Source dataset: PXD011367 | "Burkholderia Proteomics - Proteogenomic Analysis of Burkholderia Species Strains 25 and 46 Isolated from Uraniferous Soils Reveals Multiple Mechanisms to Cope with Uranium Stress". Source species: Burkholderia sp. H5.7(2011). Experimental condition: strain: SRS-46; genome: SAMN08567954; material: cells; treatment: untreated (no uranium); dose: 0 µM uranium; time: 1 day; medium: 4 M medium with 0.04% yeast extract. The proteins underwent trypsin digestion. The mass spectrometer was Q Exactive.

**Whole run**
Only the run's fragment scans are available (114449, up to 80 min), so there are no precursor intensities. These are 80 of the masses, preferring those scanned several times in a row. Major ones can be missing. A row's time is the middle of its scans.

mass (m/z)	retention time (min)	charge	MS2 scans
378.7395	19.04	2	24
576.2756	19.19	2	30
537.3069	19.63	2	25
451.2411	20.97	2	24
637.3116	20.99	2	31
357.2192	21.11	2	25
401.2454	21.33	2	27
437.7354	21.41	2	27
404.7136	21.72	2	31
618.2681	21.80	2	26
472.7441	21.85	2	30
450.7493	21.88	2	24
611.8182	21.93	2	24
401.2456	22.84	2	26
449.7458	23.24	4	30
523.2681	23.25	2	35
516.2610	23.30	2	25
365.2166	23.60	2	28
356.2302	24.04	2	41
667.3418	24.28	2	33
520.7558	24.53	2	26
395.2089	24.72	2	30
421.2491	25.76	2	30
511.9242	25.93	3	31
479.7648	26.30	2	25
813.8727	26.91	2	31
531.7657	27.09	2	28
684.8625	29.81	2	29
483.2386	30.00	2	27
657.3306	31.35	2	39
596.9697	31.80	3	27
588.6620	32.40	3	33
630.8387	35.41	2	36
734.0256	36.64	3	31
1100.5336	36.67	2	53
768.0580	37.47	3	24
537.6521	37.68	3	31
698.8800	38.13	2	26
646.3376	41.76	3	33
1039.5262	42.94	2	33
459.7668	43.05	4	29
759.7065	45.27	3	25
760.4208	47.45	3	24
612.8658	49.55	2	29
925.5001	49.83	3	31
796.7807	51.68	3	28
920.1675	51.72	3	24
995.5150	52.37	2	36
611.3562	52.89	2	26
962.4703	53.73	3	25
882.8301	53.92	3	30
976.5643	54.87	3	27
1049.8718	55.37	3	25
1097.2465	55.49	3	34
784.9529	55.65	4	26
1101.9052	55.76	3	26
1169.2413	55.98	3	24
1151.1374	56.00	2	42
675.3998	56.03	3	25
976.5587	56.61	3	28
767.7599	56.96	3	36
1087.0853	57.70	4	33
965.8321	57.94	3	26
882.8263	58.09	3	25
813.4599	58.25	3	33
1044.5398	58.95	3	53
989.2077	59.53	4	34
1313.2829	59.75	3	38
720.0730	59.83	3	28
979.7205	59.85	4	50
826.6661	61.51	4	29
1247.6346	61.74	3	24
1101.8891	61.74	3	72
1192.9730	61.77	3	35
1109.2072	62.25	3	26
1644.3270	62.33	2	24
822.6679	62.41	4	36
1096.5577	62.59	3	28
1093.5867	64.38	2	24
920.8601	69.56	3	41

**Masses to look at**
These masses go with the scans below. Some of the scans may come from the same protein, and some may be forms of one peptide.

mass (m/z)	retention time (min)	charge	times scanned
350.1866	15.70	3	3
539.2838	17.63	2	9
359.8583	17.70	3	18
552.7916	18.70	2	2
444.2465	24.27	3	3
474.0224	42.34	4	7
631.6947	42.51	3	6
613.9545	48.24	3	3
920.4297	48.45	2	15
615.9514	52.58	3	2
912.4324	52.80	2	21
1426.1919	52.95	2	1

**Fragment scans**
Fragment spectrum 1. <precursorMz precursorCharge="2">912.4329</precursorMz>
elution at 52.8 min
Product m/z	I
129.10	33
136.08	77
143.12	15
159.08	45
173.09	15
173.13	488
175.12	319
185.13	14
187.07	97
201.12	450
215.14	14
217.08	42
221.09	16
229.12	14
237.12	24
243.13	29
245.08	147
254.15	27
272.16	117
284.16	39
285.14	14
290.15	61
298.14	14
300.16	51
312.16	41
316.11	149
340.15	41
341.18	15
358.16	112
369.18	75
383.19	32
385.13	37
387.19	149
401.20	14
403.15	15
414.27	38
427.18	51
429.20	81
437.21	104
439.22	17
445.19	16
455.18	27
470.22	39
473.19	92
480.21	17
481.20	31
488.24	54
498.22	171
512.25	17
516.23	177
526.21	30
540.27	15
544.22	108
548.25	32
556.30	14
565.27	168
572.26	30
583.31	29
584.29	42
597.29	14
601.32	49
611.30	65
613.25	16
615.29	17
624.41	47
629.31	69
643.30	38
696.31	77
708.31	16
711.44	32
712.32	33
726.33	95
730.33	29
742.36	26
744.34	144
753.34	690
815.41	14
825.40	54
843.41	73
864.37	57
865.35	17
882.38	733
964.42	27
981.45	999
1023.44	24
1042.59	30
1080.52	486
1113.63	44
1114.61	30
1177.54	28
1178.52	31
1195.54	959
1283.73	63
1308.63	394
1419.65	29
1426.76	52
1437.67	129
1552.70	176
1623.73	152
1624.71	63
Peaks accounted for: 175.12 (y1) | 290.15 (y2) | 437.21 (y3) | 565.27 (y4) | 696.31 (y5) | 753.34 (y6) | 882.38 (y7) | 981.45 (y8) | 1080.52 (y9) | 1195.54 (y10) | 1308.63 (y11) | 1437.67 (y12) | 1552.70 (y13) | 1623.73 (y14) | 201.12 (b2) | 272.16 (b3) | 387.19 (b4) | 516.23 (b5) | 629.31 (b6) | 744.34 (b7) | 843.41 (b8) | 548.25 (y4-NH3) | 864.37 (y7-H2O) | 865.35 (y7-NH3) | 964.42 (y8-NH3) | 1177.54 (y10-H2O) | 1178.52 (y10-NH3) | 254.15 (b3-H2O) | 369.18 (b4-H2O) | 498.22 (b5-H2O) | 611.30 (b6-H2O) | 726.33 (b7-H2O) | 825.40 (b8-H2O) | 173.13 (a2) | 488.24 (a5) | 601.32 (a6) | 815.41 (a8) | 159.08 (internal AD-CO) | 185.13 (internal LA) | 187.07 (internal AD) | 215.14 (internal EL-CO) | 217.08 (internal DE-CO) | 229.12 (internal LD) | 243.13 (internal EL) | 245.08 (internal DE) | 300.16 (internal LAD) | 316.11 (internal ADE) | 340.15 (internal DEL-H2O) | 358.16 (internal DEL) | 429.20 (internal LADE) | 473.19 (internal DELD)
Best hit: SLADELDVVEGMQFDR
Confidence: 0.99
Protein: Chaperonin GroEL (groEL, Q9ZFE0, Burkholderia cepacia)

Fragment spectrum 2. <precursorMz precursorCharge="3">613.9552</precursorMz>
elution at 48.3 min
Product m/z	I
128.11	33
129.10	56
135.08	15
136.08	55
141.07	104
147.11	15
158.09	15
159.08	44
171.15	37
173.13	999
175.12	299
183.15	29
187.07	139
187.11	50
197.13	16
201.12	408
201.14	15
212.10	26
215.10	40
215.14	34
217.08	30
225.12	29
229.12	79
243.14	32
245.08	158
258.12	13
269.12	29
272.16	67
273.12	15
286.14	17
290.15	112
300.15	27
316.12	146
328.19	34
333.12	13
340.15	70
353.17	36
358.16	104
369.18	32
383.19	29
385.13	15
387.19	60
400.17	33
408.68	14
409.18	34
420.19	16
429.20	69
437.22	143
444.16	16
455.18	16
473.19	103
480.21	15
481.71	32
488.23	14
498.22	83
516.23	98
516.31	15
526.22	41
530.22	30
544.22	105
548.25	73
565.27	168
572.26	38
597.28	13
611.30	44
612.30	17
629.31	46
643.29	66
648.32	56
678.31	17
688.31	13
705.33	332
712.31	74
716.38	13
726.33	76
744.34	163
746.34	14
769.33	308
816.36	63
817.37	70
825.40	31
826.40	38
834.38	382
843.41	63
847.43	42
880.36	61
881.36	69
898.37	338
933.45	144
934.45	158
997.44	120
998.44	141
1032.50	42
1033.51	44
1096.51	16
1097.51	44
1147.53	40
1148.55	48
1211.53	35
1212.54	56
Compared with scan 1, the neutral mass is about 15.99 Da heavier. Recurring here: scan 1's b5, b6, b7, b8, y1, y2, y3 and y4. Shifted by that mass: scan 1's y5 to 712.31, y6 to 769.33, y7 to 898.37, y8 to 997.44, y9 to 1096.51.
Peaks accounted for: 175.12 (y1) | 290.15 (y2) | 437.22 (y3) | 565.27 (y4) | 712.31 (y5) | 769.33 (y6) | 898.37 (y7) | 997.44 (y8) | 1096.51 (y9) | 1211.53 (y10) | 201.12 (b2) | 272.16 (b3) | 387.19 (b4) | 516.23 (b5) | 629.31 (b6) | 744.34 (b7) | 843.41 (b8) | 158.09 (y1-NH3) | 273.12 (y2-NH3) | 420.19 (y3-NH3) | 548.25 (y4-NH3) | 648.32 (y5-CH4SO) | 705.33 (y6-CH4SO) | 834.38 (y7-CH4SO) | 880.36 (y7-H2O) | 933.45 (y8-CH4SO) | 1147.53 (y10-CH4SO) | 369.18 (b4-H2O) | 498.22 (b5-H2O) | 611.30 (b6-H2O) | 726.33 (b7-H2O) | 825.40 (b8-H2O) | 173.13 (a2) | 488.23 (a5) | 159.08 (internal AD-CO) | 187.07 (internal AD) | 187.11 (internal DV-CO) | 215.10 (internal DV) | 215.14 (internal EL-CO) | 217.08 (internal DE-CO) | 225.12 (internal EL-H2O) | 229.12 (internal LD) | 243.14 (internal EL) | 245.08 (internal DE) | 286.14 (internal VEG) | 300.15 (internal LAD) | 316.12 (internal ADE) | 328.19 (internal LDV) | 333.12 (internal GM[Oxidation]Q) | 340.15 (internal DEL-H2O) | 358.16 (internal DEL) | 473.19 (internal DELD) | 934.45 (y8-CH4SO isotope) | 998.44 (y8 isotope)
Best hit: SLADELDVVEGM[Oxidation]QFDR
Confidence: 0.99
Protein: Chaperonin GroEL (groEL, Q9ZFE0, Burkholderia cepacia)

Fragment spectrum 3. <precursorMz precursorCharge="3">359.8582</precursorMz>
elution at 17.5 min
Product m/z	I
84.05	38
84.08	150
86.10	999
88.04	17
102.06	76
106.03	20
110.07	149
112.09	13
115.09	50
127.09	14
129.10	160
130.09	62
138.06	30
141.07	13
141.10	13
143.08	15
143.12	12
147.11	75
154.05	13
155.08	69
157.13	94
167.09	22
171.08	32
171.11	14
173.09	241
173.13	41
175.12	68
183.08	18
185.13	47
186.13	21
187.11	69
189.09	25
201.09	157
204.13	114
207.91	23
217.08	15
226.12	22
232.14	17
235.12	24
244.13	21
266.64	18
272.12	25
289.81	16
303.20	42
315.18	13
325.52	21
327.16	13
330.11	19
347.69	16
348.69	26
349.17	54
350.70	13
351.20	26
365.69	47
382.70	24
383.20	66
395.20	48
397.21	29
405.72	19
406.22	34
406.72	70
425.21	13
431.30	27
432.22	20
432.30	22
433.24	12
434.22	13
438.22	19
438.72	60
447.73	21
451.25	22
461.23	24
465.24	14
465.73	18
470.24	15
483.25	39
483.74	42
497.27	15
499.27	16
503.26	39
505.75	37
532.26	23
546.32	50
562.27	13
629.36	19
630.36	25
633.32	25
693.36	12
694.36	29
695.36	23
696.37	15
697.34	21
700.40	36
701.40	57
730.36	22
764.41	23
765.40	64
Peaks accounted for: 147.11 (y1) | 204.13 (y2) | 303.20 (y3) | 431.30 (y4) | 546.32 (y5) | 693.36 (y6) | 764.41 (y7) | 382.70 (y7++) | 185.13 (b2) | 129.10 (y1-H2O) | 130.09 (y1-NH3) | 186.13 (y2-H2O) | 187.11 (y2-NH3) | 629.36 (y6-CH4SO) | 700.40 (y7-CH4SO) | 350.70 (y7-CH4SO++) | 438.22 (y8-H2O++) | 157.13 (a2) | 272.12 (internal AEA) | 84.05 (immonium E-H2O) | 84.08 (immonium K-NH3) | 86.10 (immonium L/I) | 88.04 (immonium D) | 102.06 (immonium E)
Best hit: IAEAM[Oxidation]DKVGK
Confidence: 0.99
Protein: Chaperonin GroEL (groEL, Q9ZFE0, Burkholderia cepacia)

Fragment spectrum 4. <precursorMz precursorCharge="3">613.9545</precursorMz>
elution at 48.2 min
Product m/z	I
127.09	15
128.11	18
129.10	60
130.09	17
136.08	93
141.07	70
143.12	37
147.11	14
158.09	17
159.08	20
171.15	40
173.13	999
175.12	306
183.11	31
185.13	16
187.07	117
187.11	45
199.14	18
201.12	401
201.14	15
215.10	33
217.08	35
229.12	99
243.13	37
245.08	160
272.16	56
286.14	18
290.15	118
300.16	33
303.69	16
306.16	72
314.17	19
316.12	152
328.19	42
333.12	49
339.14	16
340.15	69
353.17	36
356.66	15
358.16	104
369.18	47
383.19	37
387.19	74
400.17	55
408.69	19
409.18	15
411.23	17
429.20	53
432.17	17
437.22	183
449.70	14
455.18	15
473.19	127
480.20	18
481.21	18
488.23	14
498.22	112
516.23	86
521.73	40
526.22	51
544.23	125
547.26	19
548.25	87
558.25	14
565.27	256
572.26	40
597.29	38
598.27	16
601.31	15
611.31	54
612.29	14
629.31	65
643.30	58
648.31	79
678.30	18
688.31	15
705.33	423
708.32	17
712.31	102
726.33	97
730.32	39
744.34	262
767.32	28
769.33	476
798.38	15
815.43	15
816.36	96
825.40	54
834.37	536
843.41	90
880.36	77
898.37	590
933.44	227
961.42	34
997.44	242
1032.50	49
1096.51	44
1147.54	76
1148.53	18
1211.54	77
The same precursor as scan 2 and at about the same time. The peaks in common include that scan's y3, y4, y5, y6, y7, y8, y9 and y10.
Peaks accounted for: 175.12 (y1) | 290.15 (y2) | 437.22 (y3) | 565.27 (y4) | 712.31 (y5) | 356.66 (y5++) | 769.33 (y6) | 898.37 (y7) | 997.44 (y8) | 1096.51 (y9) | 1211.54 (y10) | 201.12 (b2) | 272.16 (b3) | 387.19 (b4) | 516.23 (b5) | 629.31 (b6) | 744.34 (b7) | 843.41 (b8) | 158.09 (y1-NH3) | 547.26 (y4-H2O) | 548.25 (y4-NH3) | 648.31 (y5-CH4SO) | 705.33 (y6-CH4SO) | 834.37 (y7-CH4SO) | 880.36 (y7-H2O) | 933.44 (y8-CH4SO) | 1147.54 (y10-CH4SO) | 183.11 (b2-H2O) | 369.18 (b4-H2O) | 498.22 (b5-H2O) | 611.31 (b6-H2O) | 726.33 (b7-H2O) | 825.40 (b8-H2O) | 173.13 (a2) | 488.23 (a5) | 159.08 (internal AD-CO) | 171.15 (internal VV-CO) | 185.13 (internal LA) | 187.07 (internal AD) | 187.11 (internal DV-CO) | 199.14 (internal VV) | 215.10 (internal DV) | 217.08 (internal DE-CO) | 229.12 (internal LD) | 243.13 (internal EL) | 245.08 (internal DE) | 286.14 (internal VEG) | 300.16 (internal LAD) | 314.17 (internal DVV) | 316.12 (internal ADE) | 328.19 (internal LDV) | 333.12 (internal GM[Oxidation]Q) | 340.15 (internal DEL-H2O) | 358.16 (internal DEL) | 429.20 (internal LADE) | 473.19 (internal DELD)
Best hit: SLADELDVVEGM[Oxidation]QFDR
Confidence: 0.99
Protein: Chaperonin GroEL (groEL, Q9ZFE0, Burkholderia cepacia)

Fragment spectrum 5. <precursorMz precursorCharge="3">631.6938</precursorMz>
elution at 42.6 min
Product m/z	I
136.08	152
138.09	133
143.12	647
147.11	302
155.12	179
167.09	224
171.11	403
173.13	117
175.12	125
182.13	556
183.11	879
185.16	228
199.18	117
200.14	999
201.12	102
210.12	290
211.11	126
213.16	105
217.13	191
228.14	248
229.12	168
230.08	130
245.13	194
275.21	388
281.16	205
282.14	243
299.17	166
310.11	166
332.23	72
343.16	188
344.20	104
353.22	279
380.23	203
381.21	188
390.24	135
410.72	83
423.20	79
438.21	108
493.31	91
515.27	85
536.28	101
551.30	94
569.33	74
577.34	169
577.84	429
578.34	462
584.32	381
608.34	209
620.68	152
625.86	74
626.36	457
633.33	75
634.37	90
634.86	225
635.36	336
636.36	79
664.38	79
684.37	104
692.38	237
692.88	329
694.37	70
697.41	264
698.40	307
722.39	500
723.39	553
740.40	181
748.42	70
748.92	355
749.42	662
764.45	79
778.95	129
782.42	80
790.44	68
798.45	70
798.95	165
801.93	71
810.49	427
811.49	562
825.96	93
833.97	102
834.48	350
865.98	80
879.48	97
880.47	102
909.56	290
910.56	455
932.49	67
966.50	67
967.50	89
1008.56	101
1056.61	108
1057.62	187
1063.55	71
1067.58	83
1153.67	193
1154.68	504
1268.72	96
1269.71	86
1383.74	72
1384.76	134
Peaks accounted for: 147.11 (y1) | 275.21 (y2) | 390.24 (y3) | 584.32 (y4) | 697.41 (y5) | 810.49 (y6) | 909.56 (y7) | 1056.61 (y8) | 1153.67 (y9) | 577.34 (y9++) | 634.37 (y10++) | 748.42 (y12++) | 228.14 (b2) | 299.17 (b3) | 626.36 (b6) | 740.40 (b7) | 625.86 (y10-NH3++) | 210.12 (b2-H2O) | 211.11 (b2-NH3) | 281.16 (b3-H2O) | 282.14 (b3-NH3) | 380.23 (b4-H2O) | 381.21 (b4-NH3) | 493.31 (b5-H2O) | 608.34 (b6-H2O) | 722.39 (b7-H2O) | 966.50 (b9-H2O) | 967.50 (b9-NH3) | 200.14 (a2) | 343.16 (internal LDN) | 344.20 (internal PFV) | 438.21 (internal H[Carbamidomethyl]DK) | 536.28 (internal LLH[Carbamidomethyl]D) | 551.30 (internal LH[Carbamidomethyl]DK) | 764.45 (internal PFVLLH[Carbamidomethyl])
Best hit: QVAVLDNPFVLLH[Carbamidomethyl]DKK
Confidence: 0.75
Protein: Chaperonin GroEL (groEL, Q9ZFE0, Burkholderia cepacia), if the peptide is right

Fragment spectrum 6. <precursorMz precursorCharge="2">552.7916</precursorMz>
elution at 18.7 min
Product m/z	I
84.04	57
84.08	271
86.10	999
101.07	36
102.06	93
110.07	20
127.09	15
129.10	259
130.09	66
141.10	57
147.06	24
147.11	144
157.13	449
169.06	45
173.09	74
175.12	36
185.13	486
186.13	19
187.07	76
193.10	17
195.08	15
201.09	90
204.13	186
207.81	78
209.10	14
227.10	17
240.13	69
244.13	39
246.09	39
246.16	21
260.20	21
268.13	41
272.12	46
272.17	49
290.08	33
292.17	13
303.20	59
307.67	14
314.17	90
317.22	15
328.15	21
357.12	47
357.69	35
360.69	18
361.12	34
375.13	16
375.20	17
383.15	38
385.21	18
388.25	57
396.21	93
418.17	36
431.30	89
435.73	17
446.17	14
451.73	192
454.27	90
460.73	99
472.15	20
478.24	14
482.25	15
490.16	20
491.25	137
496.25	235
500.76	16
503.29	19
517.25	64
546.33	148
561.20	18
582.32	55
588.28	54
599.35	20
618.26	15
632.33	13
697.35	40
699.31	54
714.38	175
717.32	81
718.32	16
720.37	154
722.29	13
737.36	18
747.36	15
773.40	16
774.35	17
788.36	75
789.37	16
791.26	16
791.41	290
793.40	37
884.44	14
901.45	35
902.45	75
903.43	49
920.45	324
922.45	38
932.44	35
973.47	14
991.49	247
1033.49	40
Peaks accounted for: nothing assigned
Best hit: none found

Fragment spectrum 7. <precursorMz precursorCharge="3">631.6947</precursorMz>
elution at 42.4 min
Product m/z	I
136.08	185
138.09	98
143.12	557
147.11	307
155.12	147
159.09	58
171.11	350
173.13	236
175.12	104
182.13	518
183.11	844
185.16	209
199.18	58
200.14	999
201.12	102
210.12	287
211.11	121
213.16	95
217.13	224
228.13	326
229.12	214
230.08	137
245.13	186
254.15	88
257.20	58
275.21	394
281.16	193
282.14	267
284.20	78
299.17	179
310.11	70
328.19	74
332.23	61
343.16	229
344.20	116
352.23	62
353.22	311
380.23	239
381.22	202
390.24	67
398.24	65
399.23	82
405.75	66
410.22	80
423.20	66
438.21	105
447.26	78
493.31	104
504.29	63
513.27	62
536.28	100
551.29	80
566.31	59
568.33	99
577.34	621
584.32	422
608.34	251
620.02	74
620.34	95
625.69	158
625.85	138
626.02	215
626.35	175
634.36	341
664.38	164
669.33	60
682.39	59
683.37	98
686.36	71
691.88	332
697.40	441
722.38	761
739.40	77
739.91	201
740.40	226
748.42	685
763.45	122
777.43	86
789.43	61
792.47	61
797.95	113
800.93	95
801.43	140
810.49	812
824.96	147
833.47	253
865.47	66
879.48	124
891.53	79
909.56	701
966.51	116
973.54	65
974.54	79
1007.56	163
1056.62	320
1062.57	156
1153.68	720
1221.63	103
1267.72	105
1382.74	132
Peaks accounted for: 147.11 (y1) | 275.21 (y2) | 390.24 (y3) | 584.32 (y4) | 697.40 (y5) | 810.49 (y6) | 405.75 (y6++) | 909.56 (y7) | 1056.62 (y8) | 1153.68 (y9) | 577.34 (y9++) | 1267.72 (y10) | 634.36 (y10++) | 1382.74 (y11) | 691.88 (y11++) | 748.42 (y12++) | 797.95 (y13++) | 833.47 (y14++) | 228.13 (b2) | 299.17 (b3) | 398.24 (b4) | 626.35 (b6) | 740.40 (b7) | 257.20 (y2-H2O) | 566.31 (y4-H2O) | 792.47 (y6-H2O) | 891.53 (y7-H2O) | 568.33 (y9-H2O++) | 625.85 (y10-NH3++) | 683.37 (y11-NH3++) | 739.91 (y12-NH3++) | 824.96 (y14-NH3++) | 210.12 (b2-H2O) | 211.11 (b2-NH3) | 281.16 (b3-H2O) | 282.14 (b3-NH3) | 380.23 (b4-H2O) | 381.22 (b4-NH3) | 493.31 (b5-H2O) | 608.34 (b6-H2O) | 722.38 (b7-H2O) | 966.51 (b9-H2O) | 800.93 (b14-H2O++) | 865.47 (b15-NH3++) | 200.14 (a2) | 625.69 (precursor-H2O+++) | 626.02 (precursor-NH3+++) | 143.12 (internal VA-CO) | 171.11 (internal VA) | 185.16 (internal VL-CO) | 201.12 (internal LD-CO) | 213.16 (internal VL) | 217.13 (internal PF-CO) | 229.12 (internal LD) | 230.08 (internal DN) | 245.13 (internal PF) | 284.20 (internal AVL) | 310.11 (internal H[Carbamidomethyl]D) | 328.19 (internal VLD) | 343.16 (internal LDN) | 344.20 (internal PFV) | 399.23 (internal AVLD) | 423.20 (internal LH[Carbamidomethyl]D) | 438.21 (internal H[Carbamidomethyl]DK) | 536.28 (internal LLH[Carbamidomethyl]D) | 551.29 (internal LH[Carbamidomethyl]DK) | 801.43 (b14-H2O++ isotope)
Best hit: QVAVLDNPFVLLH[Carbamidomethyl]DKK
Confidence: 0.45
Other possibilities: QVAVLDNPFVLLHD[Carbamidomethyl]KK 0.25
Positional isomers that this scan does not fully resolve.
Protein: Chaperonin GroEL (groEL, Q9ZFE0, Burkholderia cepacia), if the peptide is right

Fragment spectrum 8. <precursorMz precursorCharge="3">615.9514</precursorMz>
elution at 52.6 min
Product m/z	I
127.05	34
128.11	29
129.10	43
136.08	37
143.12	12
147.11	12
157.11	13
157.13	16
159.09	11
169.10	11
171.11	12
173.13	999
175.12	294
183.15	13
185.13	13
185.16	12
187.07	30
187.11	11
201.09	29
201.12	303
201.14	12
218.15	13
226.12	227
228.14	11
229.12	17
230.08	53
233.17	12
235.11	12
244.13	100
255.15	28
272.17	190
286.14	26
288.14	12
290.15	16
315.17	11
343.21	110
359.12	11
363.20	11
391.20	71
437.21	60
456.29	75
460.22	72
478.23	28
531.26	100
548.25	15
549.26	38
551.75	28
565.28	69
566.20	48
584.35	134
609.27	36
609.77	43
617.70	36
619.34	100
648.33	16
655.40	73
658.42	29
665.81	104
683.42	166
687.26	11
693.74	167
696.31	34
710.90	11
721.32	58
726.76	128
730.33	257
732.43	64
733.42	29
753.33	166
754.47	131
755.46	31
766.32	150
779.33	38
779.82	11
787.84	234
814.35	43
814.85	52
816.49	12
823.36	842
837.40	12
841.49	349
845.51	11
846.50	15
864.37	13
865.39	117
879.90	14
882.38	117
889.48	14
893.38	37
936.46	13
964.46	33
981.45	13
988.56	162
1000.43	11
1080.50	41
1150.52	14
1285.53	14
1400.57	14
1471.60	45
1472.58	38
Relative to scan 1, the neutral mass is about 21.98 Da heavier. The peaks in common include scan 1's y2, y3, y4, y5, y6, y7, y8 and y9. Shifted by that mass: that scan's b7 to 766.32, b8 to 865.39.
Peaks accounted for: 175.12 (y1) | 290.15 (y2) | 437.21 (y3) | 565.28 (y4) | 696.31 (y5) | 753.33 (y6) | 882.38 (y7) | 981.45 (y8) | 1080.50 (y9) | 609.27 (y10++) | 665.81 (y11++) | 730.33 (y12++) | 787.84 (y13++) | 823.36 (y14++) | 879.90 (y15++) | 201.12 (b2) | 766.32 (b7) | 865.39 (b8) | 964.46 (b9) | 1150.52 (b11) | 157.11 (y1-H2O) | 548.25 (y4-NH3) | 864.37 (y7-H2O) | 721.32 (y12-H2O++) | 779.33 (y13-NH3++) | 814.35 (y14-H2O++) | 814.85 (y14-NH3++) | 173.13 (a2) | 936.46 (a9) | 157.13 (internal LA-CO) | 185.13 (internal LA) | 187.07 (internal AD) | 229.12 (internal VE) | 286.14 (internal VEG) | 609.77 (y10++ isotope)
Best hit: SLADELDVVEGMQFDR with a sodium ion in place of a proton (+21.982 Da) (unlocalised)
Confidence: 0.90
Protein: Chaperonin GroEL (groEL, Q9ZFE0, Burkholderia cepacia)

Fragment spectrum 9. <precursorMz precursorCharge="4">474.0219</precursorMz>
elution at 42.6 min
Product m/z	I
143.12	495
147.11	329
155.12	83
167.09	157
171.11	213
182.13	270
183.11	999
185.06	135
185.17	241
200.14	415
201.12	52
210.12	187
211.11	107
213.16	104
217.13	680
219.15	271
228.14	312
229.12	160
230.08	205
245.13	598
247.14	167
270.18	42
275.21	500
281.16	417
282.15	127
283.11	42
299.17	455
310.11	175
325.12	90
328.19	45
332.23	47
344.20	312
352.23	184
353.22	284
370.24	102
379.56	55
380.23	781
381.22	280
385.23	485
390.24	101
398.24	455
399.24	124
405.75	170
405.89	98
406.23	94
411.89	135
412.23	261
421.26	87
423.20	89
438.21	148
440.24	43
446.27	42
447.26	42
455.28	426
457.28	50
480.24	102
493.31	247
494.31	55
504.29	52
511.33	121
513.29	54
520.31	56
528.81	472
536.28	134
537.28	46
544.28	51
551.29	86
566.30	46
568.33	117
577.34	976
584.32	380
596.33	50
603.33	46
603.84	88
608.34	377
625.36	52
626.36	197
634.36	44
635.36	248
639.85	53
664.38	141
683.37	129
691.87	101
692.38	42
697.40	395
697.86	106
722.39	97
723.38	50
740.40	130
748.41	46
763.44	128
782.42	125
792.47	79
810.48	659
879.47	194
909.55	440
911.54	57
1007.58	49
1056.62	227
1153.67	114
Peaks accounted for: 147.11 (y1) | 275.21 (y2) | 390.24 (y3) | 584.32 (y4) | 697.40 (y5) | 810.48 (y6) | 405.75 (y6++) | 909.55 (y7) | 455.28 (y7++) | 1056.62 (y8) | 528.81 (y8++) | 1153.67 (y9) | 577.34 (y9++) | 385.23 (y9+++) | 634.36 (y10++) | 228.14 (b2) | 299.17 (b3) | 398.24 (b4) | 511.33 (b5) | 626.36 (b6) | 740.40 (b7) | 566.30 (y4-H2O) | 792.47 (y6-H2O) | 446.27 (y7-H2O++) | 568.33 (y9-H2O++) | 683.37 (y11-NH3++) | 210.12 (b2-H2O) | 211.11 (b2-NH3) | 281.16 (b3-H2O) | 282.15 (b3-NH3) | 380.23 (b4-H2O) | 493.31 (b5-H2O) | 608.34 (b6-H2O) | 722.39 (b7-H2O) | 200.14 (a2) | 370.24 (a4) | 143.12 (internal VA-CO) | 171.11 (internal VA) | 185.17 (internal VL-CO) | 201.12 (internal LD-CO) | 213.16 (internal VL) | 217.13 (internal PF-CO) | 219.15 (internal FV-CO) | 229.12 (internal LD) | 230.08 (internal DN) | 245.13 (internal PF) | 247.14 (internal FV) | 270.18 (internal VAV) | 310.11 (internal H[Carbamidomethyl]D) | 328.19 (internal VLD) | 344.20 (internal PFV) | 421.26 (internal LLH[Carbamidomethyl]) | 423.20 (internal LH[Carbamidomethyl]D) | 438.21 (internal H[Carbamidomethyl]DK) | 457.28 (internal PFVL) | 536.28 (internal LLH[Carbamidomethyl]D) | 551.29 (internal LH[Carbamidomethyl]DK)
Best hit: QVAVLDNPFVLLH[Carbamidomethyl]DKK
Confidence: 0.55
Other possibilities: QVAVLDNPFVLLHD[Carbamidomethyl]KK 0.20
Positional isomers that this scan does not fully resolve.
Protein: Chaperonin GroEL (groEL, Q9ZFE0, Burkholderia cepacia), if the peptide is right

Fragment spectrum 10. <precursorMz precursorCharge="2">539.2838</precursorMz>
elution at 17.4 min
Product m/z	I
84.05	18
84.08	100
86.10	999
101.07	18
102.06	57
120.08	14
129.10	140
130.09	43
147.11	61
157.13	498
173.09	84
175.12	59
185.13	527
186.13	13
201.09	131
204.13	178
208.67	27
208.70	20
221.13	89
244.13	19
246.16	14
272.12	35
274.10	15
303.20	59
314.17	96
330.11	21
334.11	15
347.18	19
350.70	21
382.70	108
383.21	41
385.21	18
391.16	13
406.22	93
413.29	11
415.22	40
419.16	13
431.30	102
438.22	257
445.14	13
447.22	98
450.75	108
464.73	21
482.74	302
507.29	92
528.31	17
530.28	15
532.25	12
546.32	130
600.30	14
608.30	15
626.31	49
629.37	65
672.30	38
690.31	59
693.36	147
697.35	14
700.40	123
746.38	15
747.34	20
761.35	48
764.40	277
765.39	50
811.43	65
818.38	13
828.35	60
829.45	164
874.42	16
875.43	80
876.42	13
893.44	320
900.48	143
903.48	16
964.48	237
The same neutral mass as scan 3, in a different charge state and at about the same time. The peaks in common include scan 3's y1, y2, y3, y4, y5, y6, y7 and y7++.
Peaks accounted for: 147.11 (y1) | 204.13 (y2) | 303.20 (y3) | 431.30 (y4) | 546.32 (y5) | 693.36 (y6) | 347.18 (y6++) | 764.40 (y7) | 382.70 (y7++) | 893.44 (y8) | 447.22 (y8++) | 964.48 (y9) | 482.74 (y9++) | 185.13 (b2) | 314.17 (b3) | 385.21 (b4) | 129.10 (y1-H2O) | 130.09 (y1-NH3) | 186.13 (y2-H2O) | 413.29 (y4-H2O) | 528.31 (y5-H2O) | 629.37 (y6-CH4SO) | 700.40 (y7-CH4SO) | 746.38 (y7-H2O) | 350.70 (y7-CH4SO++) | 875.43 (y8-H2O) | 876.42 (y8-NH3) | 415.22 (y8-CH4SO++) | 438.22 (y8-H2O++) | 900.48 (y9-CH4SO) | 450.75 (y9-CH4SO++) | 157.13 (a2) | 507.29 (precursor-CH4SO++) | 530.28 (precursor-H2O++) | 173.09 (internal AE-CO) | 201.09 (internal AE) | 244.13 (internal DK) | 272.12 (internal AEA) | 334.11 (internal AM[Oxidation]D) | 391.16 (internal M[Oxidation]DK) | 419.16 (internal AEAM[Oxidation]) | 84.05 (immonium E-H2O) | 84.08 (immonium K-NH3) | 86.10 (immonium L/I) | 102.06 (immonium E)
Best hit: IAEAM[Oxidation]DKVGK
Confidence: 0.99
Protein: Chaperonin GroEL (groEL, Q9ZFE0, Burkholderia cepacia)

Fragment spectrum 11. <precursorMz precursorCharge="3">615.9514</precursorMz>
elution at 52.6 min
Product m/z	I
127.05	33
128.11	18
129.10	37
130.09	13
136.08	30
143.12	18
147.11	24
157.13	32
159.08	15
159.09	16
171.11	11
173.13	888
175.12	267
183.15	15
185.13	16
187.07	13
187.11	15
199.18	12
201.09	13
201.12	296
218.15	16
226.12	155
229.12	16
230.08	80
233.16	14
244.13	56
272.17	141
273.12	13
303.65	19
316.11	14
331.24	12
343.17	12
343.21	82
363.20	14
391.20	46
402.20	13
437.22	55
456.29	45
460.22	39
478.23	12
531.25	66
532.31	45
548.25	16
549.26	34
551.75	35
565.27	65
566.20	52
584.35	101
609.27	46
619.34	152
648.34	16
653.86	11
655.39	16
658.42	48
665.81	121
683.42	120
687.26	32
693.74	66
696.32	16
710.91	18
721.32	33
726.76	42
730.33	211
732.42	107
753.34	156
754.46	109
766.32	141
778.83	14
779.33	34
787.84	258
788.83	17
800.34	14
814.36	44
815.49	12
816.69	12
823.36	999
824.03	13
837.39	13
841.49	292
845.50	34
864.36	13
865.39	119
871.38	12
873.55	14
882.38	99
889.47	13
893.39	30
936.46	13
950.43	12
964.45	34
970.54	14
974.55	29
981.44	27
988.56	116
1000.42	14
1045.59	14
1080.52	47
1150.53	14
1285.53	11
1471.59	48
Same precursor as scan 8 and at about the same time. The peaks in common include that scan's y7, y8, y9, y10++, y11++, y12++, y13++ and y14++.
Peaks accounted for: 175.12 (y1) | 437.22 (y3) | 565.27 (y4) | 696.32 (y5) | 753.34 (y6) | 882.38 (y7) | 981.44 (y8) | 1080.52 (y9) | 609.27 (y10++) | 665.81 (y11++) | 730.33 (y12++) | 787.84 (y13++) | 823.36 (y14++) | 201.12 (b2) | 766.32 (b7) | 865.39 (b8) | 964.45 (b9) | 1150.53 (b11) | 273.12 (y2-NH3) | 548.25 (y4-NH3) | 864.36 (y7-H2O) | 721.32 (y12-H2O++) | 778.83 (y13-H2O++) | 779.33 (y13-NH3++) | 814.36 (y14-H2O++) | 173.13 (a2) | 157.13 (internal LA-CO) | 159.08 (internal AD-CO) | 185.13 (internal LA) | 187.07 (internal AD) | 229.12 (internal VE) | 316.11 (internal ADE)
Best hit: SLADELDVVEGMQFDR, carrying a sodium ion in place of a proton (+21.982 Da) at an undetermined site
Confidence: 0.90
Protein: Chaperonin GroEL (groEL, Q9ZFE0, Burkholderia cepacia)

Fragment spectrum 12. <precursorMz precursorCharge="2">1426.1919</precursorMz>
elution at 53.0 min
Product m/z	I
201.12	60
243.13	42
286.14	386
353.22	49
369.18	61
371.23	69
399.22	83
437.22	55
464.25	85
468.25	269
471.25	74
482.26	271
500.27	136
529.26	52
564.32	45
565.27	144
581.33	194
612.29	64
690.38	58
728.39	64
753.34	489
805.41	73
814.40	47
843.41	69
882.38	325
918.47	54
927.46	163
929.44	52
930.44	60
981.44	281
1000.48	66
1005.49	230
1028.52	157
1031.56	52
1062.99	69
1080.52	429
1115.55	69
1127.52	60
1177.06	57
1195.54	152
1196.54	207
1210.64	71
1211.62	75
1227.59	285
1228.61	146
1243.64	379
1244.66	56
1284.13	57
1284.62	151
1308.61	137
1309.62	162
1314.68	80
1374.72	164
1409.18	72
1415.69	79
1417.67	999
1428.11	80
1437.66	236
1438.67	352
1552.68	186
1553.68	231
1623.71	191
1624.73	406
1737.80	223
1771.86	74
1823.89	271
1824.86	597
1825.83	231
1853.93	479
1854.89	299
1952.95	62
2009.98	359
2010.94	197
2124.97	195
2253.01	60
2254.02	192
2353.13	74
Compared with scan 1, this peptide measures about 1027.52 Da heavier. The peaks in common include scan 1's y7, y8, y9, y10, y11, y12, y13 and y14. Moved by the same mass: scan 1's b7 to 1771.86 (b17 here).
Peaks accounted for: 437.22 (y3) | 565.27 (y4) | 753.34 (y6) | 882.38 (y7) | 981.44 (y8) | 1080.52 (y9) | 1195.54 (y10) | 1308.61 (y11) | 1437.66 (y12) | 1552.68 (y13) | 1623.71 (y14) | 2253.01 (y20) | 286.14 (b3) | 399.22 (b4) | 500.27 (b5) | 728.39 (b7) | 843.41 (b8) | 1028.52 (b10) | 1115.55 (b11) | 1771.86 (b17) | 482.26 (b5-H2O) | 581.33 (b6-H2O) | 1210.64 (b12-H2O) | 1211.62 (b12-NH3) | 1853.93 (b18-NH3) | 927.46 (b18-NH3++) | 1952.95 (b19-NH3) | 371.23 (a4) | 1417.67 (precursor-NH3++) | 201.12 (internal TV) | 243.13 (internal EL) | 1196.54 (y10 isotope) | 1309.62 (y11 isotope) | 1438.67 (y12 isotope) | 1553.68 (y13 isotope)
Best hit: EGVITVEDGKSLADELDVVEGMQFDR
Confidence: 0.99
Protein: Chaperonin GroEL (groEL, Q9ZFE0, Burkholderia cepacia)

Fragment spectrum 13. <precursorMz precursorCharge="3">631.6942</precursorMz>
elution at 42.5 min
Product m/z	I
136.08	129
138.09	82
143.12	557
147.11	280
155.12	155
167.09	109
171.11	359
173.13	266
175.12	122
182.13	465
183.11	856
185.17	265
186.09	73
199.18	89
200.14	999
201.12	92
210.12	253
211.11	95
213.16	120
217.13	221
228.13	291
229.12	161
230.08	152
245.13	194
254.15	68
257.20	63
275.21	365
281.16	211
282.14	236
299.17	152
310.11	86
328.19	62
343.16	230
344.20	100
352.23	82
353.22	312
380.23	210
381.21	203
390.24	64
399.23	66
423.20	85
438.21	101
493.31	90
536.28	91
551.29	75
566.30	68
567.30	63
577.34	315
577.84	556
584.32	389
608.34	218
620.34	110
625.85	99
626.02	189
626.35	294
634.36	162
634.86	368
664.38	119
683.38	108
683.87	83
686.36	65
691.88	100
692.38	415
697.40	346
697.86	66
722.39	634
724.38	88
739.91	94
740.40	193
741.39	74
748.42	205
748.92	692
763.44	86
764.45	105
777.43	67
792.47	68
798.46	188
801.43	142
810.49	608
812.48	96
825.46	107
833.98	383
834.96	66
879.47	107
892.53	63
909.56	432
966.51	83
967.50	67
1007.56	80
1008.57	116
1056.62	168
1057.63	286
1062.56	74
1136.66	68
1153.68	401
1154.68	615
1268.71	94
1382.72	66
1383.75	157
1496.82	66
Peaks accounted for: 147.11 (y1) | 275.21 (y2) | 390.24 (y3) | 584.32 (y4) | 697.40 (y5) | 810.49 (y6) | 909.56 (y7) | 1056.62 (y8) | 1153.68 (y9) | 577.34 (y9++) | 634.36 (y10++) | 691.88 (y11++) | 748.42 (y12++) | 228.13 (b2) | 299.17 (b3) | 626.35 (b6) | 740.40 (b7) | 257.20 (y2-H2O) | 566.30 (y4-H2O) | 567.30 (y4-NH3) | 792.47 (y6-H2O) | 892.53 (y7-NH3) | 1136.66 (y9-NH3) | 625.85 (y10-NH3++) | 739.91 (y12-NH3++) | 210.12 (b2-H2O) | 211.11 (b2-NH3) | 281.16 (b3-H2O) | 282.14 (b3-NH3) | 380.23 (b4-H2O) | 381.21 (b4-NH3) | 493.31 (b5-H2O) | 608.34 (b6-H2O) | 722.39 (b7-H2O) | 966.51 (b9-H2O) | 967.50 (b9-NH3) | 801.43 (b14-NH3++) | 200.14 (a2) | 626.02 (precursor-NH3+++) | 143.12 (internal VA-CO) | 171.11 (internal VA) | 185.17 (internal VL-CO) | 201.12 (internal LD-CO) | 213.16 (internal VL) | 217.13 (internal PF-CO) | 229.12 (internal LD) | 230.08 (internal DN) | 245.13 (internal PF) | 310.11 (internal H[Carbamidomethyl]D) | 328.19 (internal VLD) | 343.16 (internal LDN) | 399.23 (internal AVLD) | 423.20 (internal LH[Carbamidomethyl]D) | 438.21 (internal H[Carbamidomethyl]DK) | 536.28 (internal LLH[Carbamidomethyl]D) | 551.29 (internal LH[Carbamidomethyl]DK) | 764.45 (internal PFVLLH[Carbamidomethyl])
Best hit: QVAVLDNPFVLLH[Carbamidomethyl]DKK
Confidence: 0.70
Protein: Chaperonin GroEL (groEL, Q9ZFE0, Burkholderia cepacia), if the peptide is right

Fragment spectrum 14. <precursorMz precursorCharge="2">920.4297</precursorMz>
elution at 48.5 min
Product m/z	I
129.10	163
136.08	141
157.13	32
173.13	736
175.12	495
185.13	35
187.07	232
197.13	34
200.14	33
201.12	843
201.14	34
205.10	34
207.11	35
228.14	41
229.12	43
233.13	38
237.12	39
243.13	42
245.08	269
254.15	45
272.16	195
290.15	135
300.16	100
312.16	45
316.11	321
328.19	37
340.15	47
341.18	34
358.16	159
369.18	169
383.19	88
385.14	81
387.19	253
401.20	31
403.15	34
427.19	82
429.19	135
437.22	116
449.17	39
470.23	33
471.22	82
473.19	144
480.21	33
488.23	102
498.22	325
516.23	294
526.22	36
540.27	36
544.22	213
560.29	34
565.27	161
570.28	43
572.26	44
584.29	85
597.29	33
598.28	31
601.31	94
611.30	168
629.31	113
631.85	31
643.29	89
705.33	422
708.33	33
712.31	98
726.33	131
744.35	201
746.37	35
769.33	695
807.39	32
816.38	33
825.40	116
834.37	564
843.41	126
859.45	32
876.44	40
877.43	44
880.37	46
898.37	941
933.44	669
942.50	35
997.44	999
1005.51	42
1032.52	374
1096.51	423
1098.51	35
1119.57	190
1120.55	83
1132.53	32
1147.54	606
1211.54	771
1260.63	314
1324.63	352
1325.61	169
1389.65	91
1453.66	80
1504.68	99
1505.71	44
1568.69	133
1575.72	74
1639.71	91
Same neutral mass as scan 2, at another charge and at about the same time. Recurring here: that scan's y3, y4, y5, y6, y7, y8, y9 and y10.
Peaks accounted for: 175.12 (y1) | 290.15 (y2) | 437.22 (y3) | 565.27 (y4) | 712.31 (y5) | 769.33 (y6) | 898.37 (y7) | 997.44 (y8) | 1096.51 (y9) | 1211.54 (y10) | 1324.63 (y11) | 1453.66 (y12) | 1568.69 (y13) | 1639.71 (y14) | 201.12 (b2) | 272.16 (b3) | 387.19 (b4) | 516.23 (b5) | 629.31 (b6) | 744.35 (b7) | 843.41 (b8) | 705.33 (y6-CH4SO) | 834.37 (y7-CH4SO) | 880.37 (y7-H2O) | 933.44 (y8-CH4SO) | 1032.52 (y9-CH4SO) | 1147.54 (y10-CH4SO) | 1260.63 (y11-CH4SO) | 254.15 (b3-H2O) | 369.18 (b4-H2O) | 498.22 (b5-H2O) | 611.30 (b6-H2O) | 726.33 (b7-H2O) | 825.40 (b8-H2O) | 173.13 (a2) | 488.23 (a5) | 157.13 (internal LA-CO) | 185.13 (internal LA) | 187.07 (internal AD) | 229.12 (internal LD) | 243.13 (internal EL) | 245.08 (internal DE) | 300.16 (internal LAD) | 316.11 (internal ADE) | 328.19 (internal LDV) | 340.15 (internal DEL-H2O) | 358.16 (internal DEL) | 473.19 (internal DELD)
Best hit: SLADELDVVEGM[Oxidation]QFDR
Confidence: 0.99
Protein: Chaperonin GroEL (groEL, Q9ZFE0, Burkholderia cepacia)

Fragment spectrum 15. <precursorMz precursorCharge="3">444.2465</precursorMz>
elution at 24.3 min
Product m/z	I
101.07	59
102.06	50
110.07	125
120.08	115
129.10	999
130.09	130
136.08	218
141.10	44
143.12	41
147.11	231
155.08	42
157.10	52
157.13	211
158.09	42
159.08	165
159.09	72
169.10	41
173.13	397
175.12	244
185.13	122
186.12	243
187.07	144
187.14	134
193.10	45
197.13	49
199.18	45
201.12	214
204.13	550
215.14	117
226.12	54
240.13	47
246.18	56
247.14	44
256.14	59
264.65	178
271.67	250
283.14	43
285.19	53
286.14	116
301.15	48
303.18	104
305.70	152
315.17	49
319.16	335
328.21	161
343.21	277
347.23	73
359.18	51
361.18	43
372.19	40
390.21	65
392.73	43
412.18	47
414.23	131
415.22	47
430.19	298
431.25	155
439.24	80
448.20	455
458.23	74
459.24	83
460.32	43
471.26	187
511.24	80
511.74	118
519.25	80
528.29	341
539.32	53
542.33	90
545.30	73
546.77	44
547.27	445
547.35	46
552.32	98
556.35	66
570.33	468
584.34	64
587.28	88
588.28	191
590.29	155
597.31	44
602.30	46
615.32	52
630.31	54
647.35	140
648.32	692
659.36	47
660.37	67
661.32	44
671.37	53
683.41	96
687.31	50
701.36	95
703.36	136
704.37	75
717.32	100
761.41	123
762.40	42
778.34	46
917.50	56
Peaks accounted for: 147.11 (y1) | 204.13 (y2) | 319.16 (y3) | 448.20 (y4) | 547.27 (y5) | 648.32 (y6) | 761.41 (y7) | 917.50 (y9) | 157.10 (b2) | 285.19 (b3) | 471.26 (b5) | 570.33 (b6) | 683.41 (b7) | 392.73 (b8++) | 130.09 (y1-NH3) | 186.12 (y2-H2O) | 301.15 (y3-H2O) | 430.19 (y4-H2O) | 630.31 (y6-H2O) | 552.32 (b6-H2O) | 129.10 (a2) | 542.33 (a6) | 159.08 (internal EG-CO) | 173.13 (internal TV-CO) | 187.07 (internal EG) | 187.14 (internal IT-CO) | 197.13 (internal IT-H2O) | 201.12 (internal TV) | 215.14 (internal IT) | 286.14 (internal EGV) | 315.17 (internal GKE) | 372.19 (internal GKEG) | 102.06 (immonium E)
Best hit: VGKEGVITVEDGK
Confidence: 0.99
Protein: Chaperonin GroEL (groEL, Q9ZFE0, Burkholderia cepacia)

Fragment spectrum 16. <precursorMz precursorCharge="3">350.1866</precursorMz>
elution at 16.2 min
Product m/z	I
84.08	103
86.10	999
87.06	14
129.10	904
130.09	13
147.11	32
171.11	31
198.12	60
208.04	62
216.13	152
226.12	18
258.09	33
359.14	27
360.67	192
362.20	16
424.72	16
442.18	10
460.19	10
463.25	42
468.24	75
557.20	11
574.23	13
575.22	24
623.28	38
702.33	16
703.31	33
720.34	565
Peaks accounted for: 147.11 (y1) | 362.20 (y3) | 463.25 (y4) | 623.28 (y5) | 720.34 (y6) | 360.67 (y6++) | 424.72 (y7++) | 468.24 (y8++) | 129.10 (y1-H2O) | 130.09 (y1-NH3) | 702.33 (y6-H2O) | 703.31 (y6-NH3) | 198.12 (internal SK-H2O) | 216.13 (internal SK) | 258.09 (internal PC[Carbamidomethyl]) | 359.14 (internal PC[Carbamidomethyl]T) | 460.19 (internal PC[Carbamidomethyl]TT) | 574.23 (internal PC[Carbamidomethyl]TTN) | 84.08 (immonium K-NH3) | 86.10 (immonium L/I) | 87.06 (immonium N)
Best hit: ISKPC[Carbamidomethyl]TTNK
Confidence: 0.99
Protein: Chaperonin GroEL (groEL, Q9ZFE0, Burkholderia cepacia)

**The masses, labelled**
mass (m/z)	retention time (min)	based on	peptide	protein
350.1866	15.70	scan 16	ISKPC[Carbamidomethyl]TTNK	groEL
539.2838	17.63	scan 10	IAEAM[Oxidation]DKVGK	groEL
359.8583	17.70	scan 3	IAEAM[Oxidation]DKVGK	groEL
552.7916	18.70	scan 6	unassigned	-
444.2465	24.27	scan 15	VGKEGVITVEDGK	groEL
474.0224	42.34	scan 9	QVAVLDNPFVLLH[Carbamidomethyl]DKK (uncertain)	groEL, if the peptide is right
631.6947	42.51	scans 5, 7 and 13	QVAVLDNPFVLLH[Carbamidomethyl]DKK (uncertain)	groEL, if the peptide is right
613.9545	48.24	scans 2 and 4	SLADELDVVEGM[Oxidation]QFDR	groEL
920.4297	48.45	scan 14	SLADELDVVEGM[Oxidation]QFDR	groEL
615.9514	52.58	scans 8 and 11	SLADELDVVEGMQFDR + a sodium ion in place of a proton (+21.982 Da) (site open)	groEL
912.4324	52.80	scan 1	SLADELDVVEGMQFDR	groEL
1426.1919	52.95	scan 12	EGVITVEDGKSLADELDVVEGMQFDR	groEL

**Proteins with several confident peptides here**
- Scans 1, 2, 3, 4, 8, 10, 11, 12, 14, 15 and 16: 5 peptides of Chaperonin GroEL (groEL, Q9ZFE0, Burkholderia cepacia). These scans cover residues 134-142 and 162-197 of its 546 residues. Scans 5, 7, 9 and 13 may belong here too.